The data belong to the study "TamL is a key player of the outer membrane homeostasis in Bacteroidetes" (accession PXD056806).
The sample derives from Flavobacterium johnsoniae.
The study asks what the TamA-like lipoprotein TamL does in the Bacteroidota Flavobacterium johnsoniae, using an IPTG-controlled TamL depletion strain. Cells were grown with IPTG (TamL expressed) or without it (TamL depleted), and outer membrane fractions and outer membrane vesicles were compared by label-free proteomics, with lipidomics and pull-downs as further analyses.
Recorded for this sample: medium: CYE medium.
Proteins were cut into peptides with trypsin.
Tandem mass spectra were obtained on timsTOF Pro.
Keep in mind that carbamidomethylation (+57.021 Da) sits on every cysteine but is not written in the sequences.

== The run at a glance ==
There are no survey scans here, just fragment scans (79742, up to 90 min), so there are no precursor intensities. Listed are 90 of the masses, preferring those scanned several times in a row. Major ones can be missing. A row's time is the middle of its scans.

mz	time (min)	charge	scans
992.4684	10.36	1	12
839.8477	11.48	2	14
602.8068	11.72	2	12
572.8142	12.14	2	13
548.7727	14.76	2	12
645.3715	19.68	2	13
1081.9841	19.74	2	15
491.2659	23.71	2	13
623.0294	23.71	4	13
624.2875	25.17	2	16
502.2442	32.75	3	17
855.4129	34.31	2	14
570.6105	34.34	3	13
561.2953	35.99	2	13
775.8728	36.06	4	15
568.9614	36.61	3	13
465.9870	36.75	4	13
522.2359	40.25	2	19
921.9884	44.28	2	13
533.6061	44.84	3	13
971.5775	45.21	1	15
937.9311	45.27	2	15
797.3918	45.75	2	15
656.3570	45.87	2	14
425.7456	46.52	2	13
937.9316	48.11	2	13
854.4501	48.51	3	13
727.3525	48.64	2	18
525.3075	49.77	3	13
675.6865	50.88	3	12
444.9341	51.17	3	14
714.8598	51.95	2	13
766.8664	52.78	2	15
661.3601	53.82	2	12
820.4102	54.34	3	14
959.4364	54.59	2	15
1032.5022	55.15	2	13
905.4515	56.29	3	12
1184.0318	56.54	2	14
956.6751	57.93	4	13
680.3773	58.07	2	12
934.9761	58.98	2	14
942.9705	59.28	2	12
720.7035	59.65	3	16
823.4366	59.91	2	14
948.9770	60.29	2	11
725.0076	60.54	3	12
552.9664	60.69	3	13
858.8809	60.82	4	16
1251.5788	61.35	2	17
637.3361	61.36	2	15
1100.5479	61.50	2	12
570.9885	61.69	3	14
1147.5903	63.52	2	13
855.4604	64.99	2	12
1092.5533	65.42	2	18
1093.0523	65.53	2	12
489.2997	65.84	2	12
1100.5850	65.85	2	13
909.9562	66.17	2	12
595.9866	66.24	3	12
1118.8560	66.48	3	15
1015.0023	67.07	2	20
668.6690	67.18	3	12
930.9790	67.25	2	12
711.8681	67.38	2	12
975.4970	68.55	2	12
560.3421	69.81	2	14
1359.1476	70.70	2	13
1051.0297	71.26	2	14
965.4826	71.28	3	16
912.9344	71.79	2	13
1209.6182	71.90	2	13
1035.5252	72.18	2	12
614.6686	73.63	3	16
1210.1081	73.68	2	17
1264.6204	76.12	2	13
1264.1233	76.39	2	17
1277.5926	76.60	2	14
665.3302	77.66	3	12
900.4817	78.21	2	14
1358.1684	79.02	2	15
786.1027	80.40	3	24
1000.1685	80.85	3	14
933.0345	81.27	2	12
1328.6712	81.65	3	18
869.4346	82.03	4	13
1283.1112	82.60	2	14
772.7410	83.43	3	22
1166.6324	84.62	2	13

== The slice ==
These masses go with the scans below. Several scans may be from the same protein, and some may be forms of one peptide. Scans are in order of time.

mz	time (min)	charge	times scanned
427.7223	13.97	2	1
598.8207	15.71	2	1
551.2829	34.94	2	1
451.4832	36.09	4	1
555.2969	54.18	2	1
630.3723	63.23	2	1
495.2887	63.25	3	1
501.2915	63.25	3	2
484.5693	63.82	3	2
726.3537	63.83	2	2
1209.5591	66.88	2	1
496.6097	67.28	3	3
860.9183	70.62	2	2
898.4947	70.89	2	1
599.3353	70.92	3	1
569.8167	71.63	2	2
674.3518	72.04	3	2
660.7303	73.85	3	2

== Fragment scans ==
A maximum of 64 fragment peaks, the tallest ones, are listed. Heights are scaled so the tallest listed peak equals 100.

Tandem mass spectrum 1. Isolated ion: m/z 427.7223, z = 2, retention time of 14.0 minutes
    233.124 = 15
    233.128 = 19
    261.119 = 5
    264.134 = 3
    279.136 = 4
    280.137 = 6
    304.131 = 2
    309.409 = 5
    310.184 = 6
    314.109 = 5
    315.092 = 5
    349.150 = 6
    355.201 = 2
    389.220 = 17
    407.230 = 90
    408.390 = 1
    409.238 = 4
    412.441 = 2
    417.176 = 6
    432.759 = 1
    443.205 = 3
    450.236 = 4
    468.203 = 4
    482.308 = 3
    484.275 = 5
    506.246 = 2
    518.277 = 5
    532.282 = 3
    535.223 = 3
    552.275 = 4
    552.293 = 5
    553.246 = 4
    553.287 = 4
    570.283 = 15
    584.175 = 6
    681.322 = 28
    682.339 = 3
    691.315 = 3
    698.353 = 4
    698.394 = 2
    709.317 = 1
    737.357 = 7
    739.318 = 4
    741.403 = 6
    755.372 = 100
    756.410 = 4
Candidates:
1. VGQYPYK (99%)
Protein: Peptidase family M1, membrane alanine aminopeptidase (Fjoh_1191, A5FKP8)
Annotation:
- 349.150: GQY internal
- 389.220: y3-H2O
- 407.230: y3
- 570.283: y4
- 681.322: y5-NH3
- 691.315: b6-NH3
- 698.353: y5
- 755.372: y6

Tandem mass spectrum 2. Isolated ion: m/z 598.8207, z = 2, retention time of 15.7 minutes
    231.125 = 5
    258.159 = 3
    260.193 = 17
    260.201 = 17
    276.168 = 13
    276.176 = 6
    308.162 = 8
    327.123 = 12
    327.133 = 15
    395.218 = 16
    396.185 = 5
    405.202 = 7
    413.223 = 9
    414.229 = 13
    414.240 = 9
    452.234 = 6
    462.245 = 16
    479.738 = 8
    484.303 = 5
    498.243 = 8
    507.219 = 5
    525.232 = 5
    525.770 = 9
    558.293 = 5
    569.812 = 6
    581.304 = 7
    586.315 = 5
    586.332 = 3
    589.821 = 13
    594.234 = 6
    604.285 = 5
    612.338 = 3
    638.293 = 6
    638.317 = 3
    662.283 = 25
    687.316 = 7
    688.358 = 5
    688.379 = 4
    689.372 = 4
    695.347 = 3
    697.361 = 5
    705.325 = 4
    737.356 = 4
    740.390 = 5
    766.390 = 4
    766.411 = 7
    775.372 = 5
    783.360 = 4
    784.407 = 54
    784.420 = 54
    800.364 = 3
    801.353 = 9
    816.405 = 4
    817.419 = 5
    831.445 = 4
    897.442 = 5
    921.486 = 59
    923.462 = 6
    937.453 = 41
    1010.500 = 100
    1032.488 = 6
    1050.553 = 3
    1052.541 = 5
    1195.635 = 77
Candidates:
1. FKHPTPNDIK (90%)
Protein: Peptidase family M1, membrane alanine aminopeptidase (Fjoh_1191, A5FKP8)
Annotation:
- 258.159: b2-H2O
- 260.193: y2
- 276.168: b2
- 395.218: b3-H2O
- 413.223: b3
- 452.234: y8-H2O 2+
- 525.770: b9 2+
- 586.315: y5
- 589.821: p-H2O 2+
- 766.411: y7-H2O
- 784.420: y7
- 921.486: y8
- 937.453: b8
- 1050.553: b9

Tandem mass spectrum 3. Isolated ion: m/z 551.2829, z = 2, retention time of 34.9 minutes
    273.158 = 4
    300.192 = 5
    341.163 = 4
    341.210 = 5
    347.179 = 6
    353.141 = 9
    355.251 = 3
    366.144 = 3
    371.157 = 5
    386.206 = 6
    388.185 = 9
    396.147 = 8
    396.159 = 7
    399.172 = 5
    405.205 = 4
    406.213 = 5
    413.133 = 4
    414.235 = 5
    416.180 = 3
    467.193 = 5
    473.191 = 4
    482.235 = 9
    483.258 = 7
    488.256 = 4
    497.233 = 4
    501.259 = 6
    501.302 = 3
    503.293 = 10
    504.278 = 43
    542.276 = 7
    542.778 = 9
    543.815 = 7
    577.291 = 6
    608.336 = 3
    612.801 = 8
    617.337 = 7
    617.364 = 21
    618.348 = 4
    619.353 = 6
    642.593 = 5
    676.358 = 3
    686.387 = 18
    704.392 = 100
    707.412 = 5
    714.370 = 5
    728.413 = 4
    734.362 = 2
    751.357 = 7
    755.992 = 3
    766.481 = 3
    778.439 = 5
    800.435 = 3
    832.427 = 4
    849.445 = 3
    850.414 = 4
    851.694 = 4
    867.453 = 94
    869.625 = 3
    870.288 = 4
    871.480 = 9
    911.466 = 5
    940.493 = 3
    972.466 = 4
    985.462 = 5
Candidates:
1. AYYSLVNSGK (99%)
Protein: Peptidase family M1, membrane alanine aminopeptidase (Fjoh_1191, A5FKP8)
Annotation:
- 273.158: y3-H2O
- 300.192: SLV internal
- 388.185: y4-NH3
- 405.205: y4
- 414.235: SLVN internal
- 467.193: b4-H2O
- 504.278: y5
- 542.276: p-H2O 2+
- 542.778: p-NH3 2+
- 617.364: y6
- 686.387: y7-H2O
- 704.392: y7
- 849.445: y8-H2O
- 850.414: y8-NH3
- 867.453: y8

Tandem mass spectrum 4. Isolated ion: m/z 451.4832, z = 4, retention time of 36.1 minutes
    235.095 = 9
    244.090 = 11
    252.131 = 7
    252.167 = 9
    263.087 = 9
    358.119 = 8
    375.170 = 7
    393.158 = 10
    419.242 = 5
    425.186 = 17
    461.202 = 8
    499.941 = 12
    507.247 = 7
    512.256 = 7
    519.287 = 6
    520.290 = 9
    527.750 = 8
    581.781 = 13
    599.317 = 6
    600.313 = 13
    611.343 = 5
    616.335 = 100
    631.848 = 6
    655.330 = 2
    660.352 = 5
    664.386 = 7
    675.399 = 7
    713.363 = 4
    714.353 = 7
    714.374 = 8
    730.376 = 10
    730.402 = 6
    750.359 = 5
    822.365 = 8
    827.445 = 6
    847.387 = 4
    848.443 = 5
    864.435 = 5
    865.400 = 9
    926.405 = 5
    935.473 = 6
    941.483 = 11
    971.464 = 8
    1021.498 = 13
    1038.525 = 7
Candidates:
1. MMNFIKPNPNPSEKR (99%)
Protein: Peptidase family M1, membrane alanine aminopeptidase (Fjoh_1191, A5FKP8)
Annotation:
- 235.095: a2
- 263.087: b2
- 393.158: MNF internal
- 519.287: y4
- 599.317: y5-NH3
- 616.335: y5
- 631.848: y11-NH3 2+
- 713.363: y6-NH3
- 730.376: y6
- 827.445: y7
- 941.483: y8
- 1021.498: y9-NH3
- 1038.525: y9

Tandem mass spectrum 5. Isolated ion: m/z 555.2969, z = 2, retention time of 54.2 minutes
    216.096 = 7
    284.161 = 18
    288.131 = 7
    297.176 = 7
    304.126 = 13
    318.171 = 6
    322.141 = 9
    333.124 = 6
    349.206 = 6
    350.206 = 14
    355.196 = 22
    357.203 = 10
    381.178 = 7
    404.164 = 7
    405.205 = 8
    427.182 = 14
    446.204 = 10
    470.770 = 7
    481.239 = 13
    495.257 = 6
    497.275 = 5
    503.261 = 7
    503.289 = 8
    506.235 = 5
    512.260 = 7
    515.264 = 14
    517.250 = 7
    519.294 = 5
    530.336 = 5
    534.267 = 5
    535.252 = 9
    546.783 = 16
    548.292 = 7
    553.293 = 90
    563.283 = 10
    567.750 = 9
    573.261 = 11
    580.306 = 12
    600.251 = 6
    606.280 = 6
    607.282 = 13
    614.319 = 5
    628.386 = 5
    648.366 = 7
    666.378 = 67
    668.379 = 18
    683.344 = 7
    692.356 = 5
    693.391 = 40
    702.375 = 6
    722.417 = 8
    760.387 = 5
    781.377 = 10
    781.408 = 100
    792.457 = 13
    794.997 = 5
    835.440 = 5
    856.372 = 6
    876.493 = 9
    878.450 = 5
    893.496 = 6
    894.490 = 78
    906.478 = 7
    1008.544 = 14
Candidates: no peptide assigned

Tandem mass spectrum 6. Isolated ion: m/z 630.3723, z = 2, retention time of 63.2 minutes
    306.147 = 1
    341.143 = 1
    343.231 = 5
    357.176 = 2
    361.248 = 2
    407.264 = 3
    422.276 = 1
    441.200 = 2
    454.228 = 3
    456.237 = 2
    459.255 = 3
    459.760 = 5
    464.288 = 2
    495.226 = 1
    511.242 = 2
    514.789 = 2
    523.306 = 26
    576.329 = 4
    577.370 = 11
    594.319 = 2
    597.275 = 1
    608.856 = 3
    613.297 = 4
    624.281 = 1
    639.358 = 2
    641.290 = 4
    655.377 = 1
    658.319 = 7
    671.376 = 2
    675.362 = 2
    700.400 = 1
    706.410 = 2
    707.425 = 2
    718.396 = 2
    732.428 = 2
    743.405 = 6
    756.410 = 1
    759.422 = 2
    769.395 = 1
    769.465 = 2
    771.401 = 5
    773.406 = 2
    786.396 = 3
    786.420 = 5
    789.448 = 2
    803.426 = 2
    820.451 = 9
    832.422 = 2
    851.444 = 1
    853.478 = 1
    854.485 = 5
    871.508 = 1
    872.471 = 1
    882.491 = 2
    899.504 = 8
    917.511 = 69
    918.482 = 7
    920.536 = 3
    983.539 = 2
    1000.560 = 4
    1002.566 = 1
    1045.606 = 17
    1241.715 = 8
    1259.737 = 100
Candidates:
1. TLKPNEIGFLK (99%)
Protein: Peptidase family M1, membrane alanine aminopeptidase (Fjoh_1191, A5FKP8)
Annotation:
- 341.143: PNE internal
- 343.231: b3
- 357.176: NEI internal
- 407.264: y3
- 422.276: b4-H2O
- 454.228: PNEI internal
- 459.255: y8 2+
- 464.288: y4
- 514.789: y9-NH3 2+
- 523.306: y9 2+
- 577.370: y5
- 658.319: PNEIGF internal
- 706.410: y6
- 803.426: y7-NH3
- 820.451: y7
- 853.478: b8
- 899.504: y8-H2O
- 917.511: y8
- 983.539: b9-NH3
- 1000.560: b9
- 1045.606: y9
- 1259.737: p

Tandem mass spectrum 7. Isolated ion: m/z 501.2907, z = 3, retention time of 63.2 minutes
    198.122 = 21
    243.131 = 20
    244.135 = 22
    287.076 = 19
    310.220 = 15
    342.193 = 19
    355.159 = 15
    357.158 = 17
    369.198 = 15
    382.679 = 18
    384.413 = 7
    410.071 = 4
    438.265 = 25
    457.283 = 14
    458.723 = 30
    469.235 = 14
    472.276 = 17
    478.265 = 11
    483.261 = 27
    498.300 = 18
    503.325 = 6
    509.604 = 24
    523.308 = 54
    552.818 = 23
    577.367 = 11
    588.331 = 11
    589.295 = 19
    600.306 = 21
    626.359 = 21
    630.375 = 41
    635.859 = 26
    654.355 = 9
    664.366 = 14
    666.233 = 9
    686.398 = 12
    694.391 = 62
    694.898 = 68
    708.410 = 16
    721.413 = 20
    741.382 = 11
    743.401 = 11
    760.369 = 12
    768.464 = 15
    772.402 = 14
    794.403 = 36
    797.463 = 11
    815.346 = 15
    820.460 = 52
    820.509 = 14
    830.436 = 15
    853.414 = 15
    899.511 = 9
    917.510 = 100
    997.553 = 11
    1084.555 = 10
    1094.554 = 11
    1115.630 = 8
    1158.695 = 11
Relative to scan 6, the neutral mass is about 242.12 Da heavier. Recurring here: that scan's y5, y7, y8 and y9 2+.
Candidates:
1. IETLKPNEIGFLK (99%)
Protein: Peptidase family M1, membrane alanine aminopeptidase (Fjoh_1191, A5FKP8)
Annotation:
- 472.276: ETLK internal
- 523.308: y9 2+
- 577.367: y5
- 630.375: y11 2+
- 694.898: y12 2+
- 820.460: y7
- 899.511: y8-H2O
- 917.510: y8
- 1158.695: y10

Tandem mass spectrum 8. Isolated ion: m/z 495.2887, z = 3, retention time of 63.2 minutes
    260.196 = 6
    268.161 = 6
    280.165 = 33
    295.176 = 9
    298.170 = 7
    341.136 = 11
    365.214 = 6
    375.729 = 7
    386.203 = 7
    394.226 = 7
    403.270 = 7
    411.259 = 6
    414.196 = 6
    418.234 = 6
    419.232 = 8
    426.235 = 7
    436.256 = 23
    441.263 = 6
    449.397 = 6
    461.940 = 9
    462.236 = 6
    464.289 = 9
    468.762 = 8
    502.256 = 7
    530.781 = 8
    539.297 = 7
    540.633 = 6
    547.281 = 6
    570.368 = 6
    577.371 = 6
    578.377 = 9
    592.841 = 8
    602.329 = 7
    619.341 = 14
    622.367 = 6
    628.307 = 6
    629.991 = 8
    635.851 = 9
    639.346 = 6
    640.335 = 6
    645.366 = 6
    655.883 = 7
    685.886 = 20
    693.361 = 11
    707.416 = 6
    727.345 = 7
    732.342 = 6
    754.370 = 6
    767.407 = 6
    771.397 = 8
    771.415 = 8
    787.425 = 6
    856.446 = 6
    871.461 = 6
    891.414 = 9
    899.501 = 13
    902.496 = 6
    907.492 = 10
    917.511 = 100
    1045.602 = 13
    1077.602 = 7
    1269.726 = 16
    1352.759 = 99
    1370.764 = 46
Against scan 7, the neutral mass is about 18.01 Da lighter. Recurring here: scan 7's y5 and y8. Moved by the same mass, divided by the ion's charge: that scan's y12 2+ to 685.886.
Candidates:
1. IET[Dehydrated]LKPNEIGFLK (60%)
2. IE[Dehydrated]TLKPNEIGFLK (30%)
These differ only in where the modification sits.
Protein: Peptidase family M1, membrane alanine aminopeptidase (Fjoh_1191, A5FKP8)
Annotation for the leading candidate:
- 260.196: y2
- 298.170: a3
- 414.196: NEIG internal
- 464.289: y4
- 530.781: b10-NH3 2+
- 539.297: b10 2+
- 577.371: y5
- 685.886: y12 2+
- 899.501: y8-H2O
- 907.492: b8
- 917.511: y8
- 1045.602: y9
- 1077.602: b10
- 1352.759: y12-H2O
- 1370.764: y12

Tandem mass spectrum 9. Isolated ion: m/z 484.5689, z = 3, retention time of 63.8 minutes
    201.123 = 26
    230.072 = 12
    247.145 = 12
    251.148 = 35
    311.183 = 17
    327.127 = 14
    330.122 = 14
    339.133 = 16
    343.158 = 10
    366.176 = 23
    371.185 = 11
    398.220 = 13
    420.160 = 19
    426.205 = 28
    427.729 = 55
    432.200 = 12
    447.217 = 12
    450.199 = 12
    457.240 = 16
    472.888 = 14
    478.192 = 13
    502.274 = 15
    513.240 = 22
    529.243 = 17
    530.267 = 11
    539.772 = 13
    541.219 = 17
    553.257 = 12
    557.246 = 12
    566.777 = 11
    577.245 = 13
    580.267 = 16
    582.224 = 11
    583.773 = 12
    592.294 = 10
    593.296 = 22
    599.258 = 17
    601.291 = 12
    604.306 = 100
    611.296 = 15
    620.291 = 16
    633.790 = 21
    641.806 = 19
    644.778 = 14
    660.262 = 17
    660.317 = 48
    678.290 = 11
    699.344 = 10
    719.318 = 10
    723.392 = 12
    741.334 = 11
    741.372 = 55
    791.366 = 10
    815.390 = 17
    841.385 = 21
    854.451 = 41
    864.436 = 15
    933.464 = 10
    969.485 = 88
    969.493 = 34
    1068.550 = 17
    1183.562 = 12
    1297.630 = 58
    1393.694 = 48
Candidates:
1. GPNDVDLHFFYK (99%)
Protein: Peptidase family M1, membrane alanine aminopeptidase (Fjoh_1191, A5FKP8)
Annotation:
- 327.127: PND internal
- 366.176: DLH internal
- 371.185: y5 2+
- 427.729: y6 2+
- 432.200: HFF internal
- 457.240: y3
- 513.240: DLHF internal
- 541.219: PNDVD internal
- 583.773: y9-NH3 2+
- 592.294: y9 2+
- 604.306: y4
- 644.778: b11-NH3 2+
- 741.372: y5
- 854.451: y6
- 969.485: y7
- 1068.550: y8
- 1183.562: y9
- 1297.630: y10

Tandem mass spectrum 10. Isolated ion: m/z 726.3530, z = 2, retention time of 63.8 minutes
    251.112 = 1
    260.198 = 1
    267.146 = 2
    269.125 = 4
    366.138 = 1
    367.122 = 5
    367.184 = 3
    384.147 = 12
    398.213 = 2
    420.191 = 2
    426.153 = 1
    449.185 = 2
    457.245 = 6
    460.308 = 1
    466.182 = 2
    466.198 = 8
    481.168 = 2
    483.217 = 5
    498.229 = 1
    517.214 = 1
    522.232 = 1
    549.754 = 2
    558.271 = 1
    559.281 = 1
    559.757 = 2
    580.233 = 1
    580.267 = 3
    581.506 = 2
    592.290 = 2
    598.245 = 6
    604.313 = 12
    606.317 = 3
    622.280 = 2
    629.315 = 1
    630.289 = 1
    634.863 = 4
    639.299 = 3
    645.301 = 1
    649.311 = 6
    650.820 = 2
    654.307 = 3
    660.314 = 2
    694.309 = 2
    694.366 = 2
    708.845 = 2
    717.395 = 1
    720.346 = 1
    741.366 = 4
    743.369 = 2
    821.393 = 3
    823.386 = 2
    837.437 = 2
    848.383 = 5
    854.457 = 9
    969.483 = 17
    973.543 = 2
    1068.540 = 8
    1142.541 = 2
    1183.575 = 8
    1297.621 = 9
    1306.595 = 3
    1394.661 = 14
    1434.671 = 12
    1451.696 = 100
Same neutral mass as scan 9, at another charge and at about the same time. The peaks in common include that scan's y4, y5, y6, y7, y8, y9, y9 2+ and y10.
Candidates:
1. GPNDVDLHFFYK (99%)
Protein: Peptidase family M1, membrane alanine aminopeptidase (Fjoh_1191, A5FKP8)
Annotation:
- 251.112: b3-H2O
- 269.125: b3
- 366.138: b4-H2O
- 367.122: b4-NH3
- 384.147: b4
- 457.245: y3
- 466.198: b5-NH3
- 483.217: b5
- 498.229: b9 2+
- 580.233: b6-H2O
- 592.290: y9 2+
- 598.245: b6
- 604.313: y4
- 649.311: y10 2+
- 654.307: PNDVDL internal
- 694.309: b7-NH3
- 741.366: y5
- 837.437: y6-NH3
- 848.383: b8
- 854.457: y6
- 969.483: y7
- 1068.540: y8
- 1142.541: b10
- 1183.575: y9
- 1297.621: y10
- 1394.661: y11
- 1451.696: p

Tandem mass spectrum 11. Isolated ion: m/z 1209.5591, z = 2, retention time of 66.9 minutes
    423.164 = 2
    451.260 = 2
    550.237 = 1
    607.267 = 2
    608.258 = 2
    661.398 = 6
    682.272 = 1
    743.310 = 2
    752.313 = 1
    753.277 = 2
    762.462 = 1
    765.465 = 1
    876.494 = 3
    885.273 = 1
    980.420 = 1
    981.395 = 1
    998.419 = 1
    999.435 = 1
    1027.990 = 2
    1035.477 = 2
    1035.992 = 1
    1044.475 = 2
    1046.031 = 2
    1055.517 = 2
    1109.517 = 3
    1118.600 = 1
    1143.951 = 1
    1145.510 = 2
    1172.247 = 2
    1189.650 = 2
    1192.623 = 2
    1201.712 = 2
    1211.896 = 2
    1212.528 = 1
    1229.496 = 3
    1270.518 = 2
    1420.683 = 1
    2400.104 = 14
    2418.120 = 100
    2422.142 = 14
Candidates:
1. NSFGGSGYDIACAQNNTPILYR (90%)
Protein: Phosphomevalonate kinase (SAMN05444388_101525, A0A1M5GQT5)
Annotation:
- 451.260: y3
- 661.398: y5
- 752.313: b8-H2O
- 753.277: b8-NH3
- 762.462: y6
- 876.494: y7
- 980.420: b10-H2O
- 981.395: b10-NH3
- 998.419: b10
- 1035.477: y19 2+
- 1118.600: y9
- 1189.650: y10
- 1229.496: b12
- 1420.683: y12
- 2418.120: p

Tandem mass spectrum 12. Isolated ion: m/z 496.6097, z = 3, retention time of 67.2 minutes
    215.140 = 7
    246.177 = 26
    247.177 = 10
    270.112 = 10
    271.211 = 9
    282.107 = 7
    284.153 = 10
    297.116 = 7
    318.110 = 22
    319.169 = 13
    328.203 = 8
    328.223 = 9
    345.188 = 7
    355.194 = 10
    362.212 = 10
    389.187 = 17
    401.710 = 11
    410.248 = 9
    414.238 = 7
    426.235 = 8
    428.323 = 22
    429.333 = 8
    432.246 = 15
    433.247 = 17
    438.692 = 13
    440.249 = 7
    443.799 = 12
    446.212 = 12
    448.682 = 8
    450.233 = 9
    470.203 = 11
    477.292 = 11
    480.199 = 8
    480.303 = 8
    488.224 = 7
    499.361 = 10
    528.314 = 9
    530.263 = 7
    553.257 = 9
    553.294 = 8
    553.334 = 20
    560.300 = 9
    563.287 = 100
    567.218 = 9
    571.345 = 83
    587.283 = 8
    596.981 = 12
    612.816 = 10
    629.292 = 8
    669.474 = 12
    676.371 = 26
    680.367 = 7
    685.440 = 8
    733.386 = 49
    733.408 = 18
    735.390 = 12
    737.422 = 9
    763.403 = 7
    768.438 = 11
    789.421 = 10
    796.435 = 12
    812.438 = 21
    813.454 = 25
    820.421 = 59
Candidates:
1. KITIDPSGLMADVK (99%)
Protein: Peptidase family M1, membrane alanine aminopeptidase (Fjoh_1191, A5FKP8)
Annotation:
- 215.140: IT internal
- 246.177: y2
- 318.110: MAD internal
- 328.223: ITI internal
- 389.187: SGLM internal
- 401.710: y8-H2O 2+
- 414.238: y4-H2O
- 432.246: y4
- 450.233: y9-H2O 2+
- 553.334: b5-H2O
- 563.287: y5
- 571.345: b5
- 612.816: b12-H2O 2+
- 676.371: y6
- 680.367: y13 2+
- 733.386: y7
- 737.422: b7-H2O
- 812.438: b8
- 820.421: y8

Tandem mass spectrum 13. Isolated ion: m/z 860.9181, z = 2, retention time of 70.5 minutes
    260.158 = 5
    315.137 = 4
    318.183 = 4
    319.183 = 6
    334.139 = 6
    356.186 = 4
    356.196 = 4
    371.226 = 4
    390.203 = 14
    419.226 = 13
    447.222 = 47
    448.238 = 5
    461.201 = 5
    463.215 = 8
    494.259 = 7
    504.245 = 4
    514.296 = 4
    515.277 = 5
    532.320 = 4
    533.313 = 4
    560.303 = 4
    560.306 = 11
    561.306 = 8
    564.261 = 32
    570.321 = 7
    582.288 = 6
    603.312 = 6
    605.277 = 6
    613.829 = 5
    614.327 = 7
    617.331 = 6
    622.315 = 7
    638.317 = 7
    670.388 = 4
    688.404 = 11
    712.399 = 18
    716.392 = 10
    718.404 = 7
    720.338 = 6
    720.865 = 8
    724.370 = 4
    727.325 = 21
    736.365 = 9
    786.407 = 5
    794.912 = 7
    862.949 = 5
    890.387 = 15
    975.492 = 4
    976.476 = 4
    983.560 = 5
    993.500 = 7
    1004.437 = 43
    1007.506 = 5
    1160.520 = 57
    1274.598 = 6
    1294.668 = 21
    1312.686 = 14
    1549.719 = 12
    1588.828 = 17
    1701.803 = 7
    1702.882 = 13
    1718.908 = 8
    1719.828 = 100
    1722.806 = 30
Candidates: unknown
Some peaks fit a peptide that may have been co-isolated: IGFELGVNYYTSNDK/2 at m/z 860.41, with b3 318.183, b4 447.222, y4 463.215, b5 560.306, y5 564.261, b6 617.331, b7 716.392, y6 727.325, y7 890.387, b9 993.500, y8 1004.437, y10 1160.520, y13 1549.719

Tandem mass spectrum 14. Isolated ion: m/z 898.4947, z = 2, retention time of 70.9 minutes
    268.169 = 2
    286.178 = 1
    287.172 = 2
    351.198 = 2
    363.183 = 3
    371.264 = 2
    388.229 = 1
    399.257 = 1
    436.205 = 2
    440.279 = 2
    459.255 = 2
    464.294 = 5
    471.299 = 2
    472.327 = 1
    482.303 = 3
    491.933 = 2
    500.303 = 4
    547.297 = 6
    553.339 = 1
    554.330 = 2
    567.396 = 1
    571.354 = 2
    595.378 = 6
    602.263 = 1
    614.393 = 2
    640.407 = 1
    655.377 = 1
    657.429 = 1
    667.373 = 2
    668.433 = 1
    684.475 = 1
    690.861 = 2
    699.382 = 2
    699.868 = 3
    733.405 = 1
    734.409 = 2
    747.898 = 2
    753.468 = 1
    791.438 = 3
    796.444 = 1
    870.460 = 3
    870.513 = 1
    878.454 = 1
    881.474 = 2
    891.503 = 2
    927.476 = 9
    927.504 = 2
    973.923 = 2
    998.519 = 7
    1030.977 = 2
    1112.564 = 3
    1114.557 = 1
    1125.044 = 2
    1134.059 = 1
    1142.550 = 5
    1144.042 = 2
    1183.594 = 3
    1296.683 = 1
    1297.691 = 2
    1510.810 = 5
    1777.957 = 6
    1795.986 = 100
Candidates:
1. LTALTLANAGHSVIAGMR (99%)
Protein: NADP-dependent 3-hydroxy acid dehydrogenase YdfG (SAMN05444388_104394, A0A1M5N215)
Annotation:
- 268.169: b3-H2O
- 286.178: b3
- 363.183: y3
- 371.264: a4
- 399.257: b4
- 482.303: b5-H2O
- 500.303: b5
- 547.297: y5
- 595.378: b6-H2O
- 690.861: y14-NH3 2+
- 699.382: y14 2+
- 733.405: y7
- 791.438: y16 2+
- 870.460: y8
- 927.476: y9
- 998.519: y10
- 1112.564: y11
- 1183.594: y12
- 1296.683: y13
- 1510.810: y15
- 1795.986: p

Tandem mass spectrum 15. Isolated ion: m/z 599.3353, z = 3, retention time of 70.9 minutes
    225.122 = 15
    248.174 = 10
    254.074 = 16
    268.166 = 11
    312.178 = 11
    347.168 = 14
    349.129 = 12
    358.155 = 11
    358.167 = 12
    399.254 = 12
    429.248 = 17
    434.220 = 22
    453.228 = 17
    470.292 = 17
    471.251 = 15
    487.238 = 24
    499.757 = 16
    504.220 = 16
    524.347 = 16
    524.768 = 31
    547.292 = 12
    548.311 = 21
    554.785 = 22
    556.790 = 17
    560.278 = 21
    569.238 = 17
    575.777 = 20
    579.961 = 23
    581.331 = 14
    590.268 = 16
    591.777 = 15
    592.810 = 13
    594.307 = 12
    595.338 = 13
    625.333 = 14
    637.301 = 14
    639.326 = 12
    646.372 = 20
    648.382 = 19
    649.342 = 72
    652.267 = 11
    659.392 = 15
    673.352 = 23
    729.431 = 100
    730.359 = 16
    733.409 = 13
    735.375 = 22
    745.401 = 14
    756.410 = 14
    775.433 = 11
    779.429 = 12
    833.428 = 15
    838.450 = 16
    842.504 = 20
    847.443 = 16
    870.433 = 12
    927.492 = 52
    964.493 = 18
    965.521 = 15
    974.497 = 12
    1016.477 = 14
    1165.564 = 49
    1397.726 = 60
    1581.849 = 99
The same neutral mass as scan 14, in a different charge state and at about the same time. The peaks in common include scan 14's b4, y5, y7 and y9.
Candidates:
1. LTALTLANAGHSVIAGMR (99%)
Protein: NADP-dependent 3-hydroxy acid dehydrogenase YdfG (SAMN05444388_104394, A0A1M5N215)
Annotation:
- 268.166: b3-H2O
- 399.254: b4
- 434.220: y4
- 499.757: y10 2+
- 547.292: y5
- 556.790: y11 2+
- 646.372: y6
- 733.409: y7
- 833.428: y17-NH3 2+
- 927.492: y9
- 1397.726: y14
- 1581.849: y16

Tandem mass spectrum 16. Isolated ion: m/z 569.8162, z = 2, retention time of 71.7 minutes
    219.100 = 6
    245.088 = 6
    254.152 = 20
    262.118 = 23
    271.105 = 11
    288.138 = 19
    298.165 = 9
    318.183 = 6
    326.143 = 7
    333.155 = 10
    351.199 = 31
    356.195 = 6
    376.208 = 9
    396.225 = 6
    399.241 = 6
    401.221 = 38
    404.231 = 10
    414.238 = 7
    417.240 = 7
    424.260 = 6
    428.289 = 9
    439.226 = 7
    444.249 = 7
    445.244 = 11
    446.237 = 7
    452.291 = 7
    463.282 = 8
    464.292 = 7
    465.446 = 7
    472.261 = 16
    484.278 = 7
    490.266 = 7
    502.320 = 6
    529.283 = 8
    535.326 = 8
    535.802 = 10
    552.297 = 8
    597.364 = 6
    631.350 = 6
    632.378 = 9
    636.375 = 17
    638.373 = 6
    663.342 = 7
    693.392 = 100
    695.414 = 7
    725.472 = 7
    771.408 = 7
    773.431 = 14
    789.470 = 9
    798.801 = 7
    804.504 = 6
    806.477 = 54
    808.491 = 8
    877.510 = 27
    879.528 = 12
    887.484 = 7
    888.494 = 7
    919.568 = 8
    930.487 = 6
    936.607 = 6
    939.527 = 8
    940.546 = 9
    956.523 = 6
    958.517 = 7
Candidates:
1. FNALGTALFGK (99%)
Protein: NADP-dependent 3-hydroxy acid dehydrogenase YdfG (SAMN05444388_104394, A0A1M5N215)
Annotation:
- 245.088: b2-NH3
- 262.118: b2
- 318.183: LFG internal
- 333.155: b3
- 351.199: y3
- 356.195: NALG internal
- 446.237: b4
- 464.292: y4
- 535.326: y5
- 636.375: y6
- 693.392: y7
- 771.408: b8-NH3
- 806.477: y8
- 877.510: y9

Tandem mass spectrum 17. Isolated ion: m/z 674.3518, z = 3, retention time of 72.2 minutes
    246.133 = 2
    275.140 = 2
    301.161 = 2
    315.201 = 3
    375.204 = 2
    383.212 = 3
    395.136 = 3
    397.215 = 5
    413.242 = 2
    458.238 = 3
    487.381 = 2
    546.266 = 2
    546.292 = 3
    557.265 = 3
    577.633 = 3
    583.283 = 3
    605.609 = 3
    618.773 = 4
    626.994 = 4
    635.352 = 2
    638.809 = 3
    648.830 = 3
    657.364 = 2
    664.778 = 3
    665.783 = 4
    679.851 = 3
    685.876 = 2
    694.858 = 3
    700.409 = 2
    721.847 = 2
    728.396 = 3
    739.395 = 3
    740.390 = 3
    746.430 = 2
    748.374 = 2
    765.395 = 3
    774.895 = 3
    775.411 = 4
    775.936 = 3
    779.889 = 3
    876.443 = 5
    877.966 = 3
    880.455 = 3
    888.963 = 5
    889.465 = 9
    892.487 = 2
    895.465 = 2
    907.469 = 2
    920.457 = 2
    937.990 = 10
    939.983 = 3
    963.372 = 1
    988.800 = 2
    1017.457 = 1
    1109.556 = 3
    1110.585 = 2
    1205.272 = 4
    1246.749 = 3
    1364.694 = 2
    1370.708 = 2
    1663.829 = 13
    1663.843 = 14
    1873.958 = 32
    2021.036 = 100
Candidates:
1. FPLDAIAQGTDKEFIEAR (99%)
Protein: NADP-dependent 3-hydroxy acid dehydrogenase YdfG (SAMN05444388_104394, A0A1M5N215)
Annotation:
- 375.204: y3
- 413.242: LDAI internal
- 546.266: y9-NH3 2+
- 635.352: y5
- 638.809: y11-NH3 2+
- 657.364: b6
- 700.409: a7
- 728.396: b7
- 739.395: y13 2+
- 774.895: y14 2+
- 880.455: y16-NH3 2+
- 888.963: y16 2+
- 889.465: y16 2+ isotope
- 892.487: y7
- 895.465: b9-H2O
- 1364.694: y12
- 1663.829: y15
- 1873.958: y17
- 2021.036: p

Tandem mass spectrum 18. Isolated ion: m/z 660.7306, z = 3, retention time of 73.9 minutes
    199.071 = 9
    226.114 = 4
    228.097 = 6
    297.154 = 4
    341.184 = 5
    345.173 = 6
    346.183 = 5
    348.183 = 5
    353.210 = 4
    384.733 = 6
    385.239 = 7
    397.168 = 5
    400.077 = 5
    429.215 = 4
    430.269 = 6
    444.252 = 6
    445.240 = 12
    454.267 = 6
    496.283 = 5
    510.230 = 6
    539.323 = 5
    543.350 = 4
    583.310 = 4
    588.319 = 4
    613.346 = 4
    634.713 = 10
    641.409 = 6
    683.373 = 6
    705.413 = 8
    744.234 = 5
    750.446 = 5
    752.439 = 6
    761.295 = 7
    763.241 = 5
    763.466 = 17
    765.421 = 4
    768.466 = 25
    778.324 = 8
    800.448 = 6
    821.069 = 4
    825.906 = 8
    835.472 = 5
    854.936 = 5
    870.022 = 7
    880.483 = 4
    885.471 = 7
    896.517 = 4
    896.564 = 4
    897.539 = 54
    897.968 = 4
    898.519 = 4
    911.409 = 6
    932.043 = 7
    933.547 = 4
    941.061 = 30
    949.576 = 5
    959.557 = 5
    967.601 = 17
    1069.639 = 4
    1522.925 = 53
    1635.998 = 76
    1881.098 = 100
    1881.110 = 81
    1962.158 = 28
Candidates:
1. VSGTILEVTLAKPILPNSK (99%)
Protein: Peptidase family M1, membrane alanine aminopeptidase (Fjoh_1191, A5FKP8)
Annotation:
- 345.173: b4
- 348.183: y3
- 384.733: y7 2+
- 445.240: y4
- 705.413: y13 2+
- 750.446: y7-H2O
- 768.466: y7
- 896.564: y8
- 897.539: y17 2+
- 932.043: y18-H2O 2+
- 941.061: y18 2+
- 949.576: y9-H2O
- 967.601: y9
- 1522.925: y14
- 1635.998: y15
- 1881.110: y18

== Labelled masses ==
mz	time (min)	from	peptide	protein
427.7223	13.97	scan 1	VGQYPYK	Peptidase family M1, membrane alanine aminopeptidase (A5FKP8)
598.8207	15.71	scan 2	FKHPTPNDIK	Peptidase family M1, membrane alanine aminopeptidase (A5FKP8)
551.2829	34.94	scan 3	AYYSLVNSGK	Peptidase family M1, membrane alanine aminopeptidase (A5FKP8)
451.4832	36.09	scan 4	MMNFIKPNPNPSEKR	Peptidase family M1, membrane alanine aminopeptidase (A5FKP8)
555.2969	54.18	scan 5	not assigned	-
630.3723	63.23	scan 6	TLKPNEIGFLK	Peptidase family M1, membrane alanine aminopeptidase (A5FKP8)
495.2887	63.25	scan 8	IET[Dehydrated]LKPNEIGFLK (site uncertain)	Peptidase family M1, membrane alanine aminopeptidase (A5FKP8)
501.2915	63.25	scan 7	IETLKPNEIGFLK	Peptidase family M1, membrane alanine aminopeptidase (A5FKP8)
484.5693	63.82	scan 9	GPNDVDLHFFYK	Peptidase family M1, membrane alanine aminopeptidase (A5FKP8)
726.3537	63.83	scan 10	GPNDVDLHFFYK	Peptidase family M1, membrane alanine aminopeptidase (A5FKP8)
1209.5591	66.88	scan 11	NSFGGSGYDIACAQNNTPILYR	Phosphomevalonate kinase (A0A1M5GQT5)
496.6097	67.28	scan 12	KITIDPSGLMADVK	Peptidase family M1, membrane alanine aminopeptidase (A5FKP8)
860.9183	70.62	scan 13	not assigned	-
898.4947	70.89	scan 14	LTALTLANAGHSVIAGMR	NADP-dependent 3-hydroxy acid dehydrogenase YdfG (A0A1M5N215)
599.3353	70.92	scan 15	LTALTLANAGHSVIAGMR	NADP-dependent 3-hydroxy acid dehydrogenase YdfG (A0A1M5N215)
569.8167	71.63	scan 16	FNALGTALFGK	NADP-dependent 3-hydroxy acid dehydrogenase YdfG (A0A1M5N215)
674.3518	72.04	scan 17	FPLDAIAQGTDKEFIEAR	NADP-dependent 3-hydroxy acid dehydrogenase YdfG (A0A1M5N215)
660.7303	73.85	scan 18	VSGTILEVTLAKPILPNSK	Peptidase family M1, membrane alanine aminopeptidase (A5FKP8)

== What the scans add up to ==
- Scans 1, 2, 3, 4, 6, 7, 8, 9, 10, 12 and 18: 9 peptides of Peptidase family M1, membrane alanine aminopeptidase (Fjoh_1191, A5FKP8). These scans cover residues 123-135, 150-168, 301-312, 339-345, 433-442, 496-505, 578-592 and 618-631 of its 640 residues.
- Scans 14, 15, 16 and 17: 3 peptides of NADP-dependent 3-hydroxy acid dehydrogenase YdfG (SAMN05444388_104394, A0A1M5N215). These scans cover residues 17-34, 215-225 and 255-272 of its 285 residues.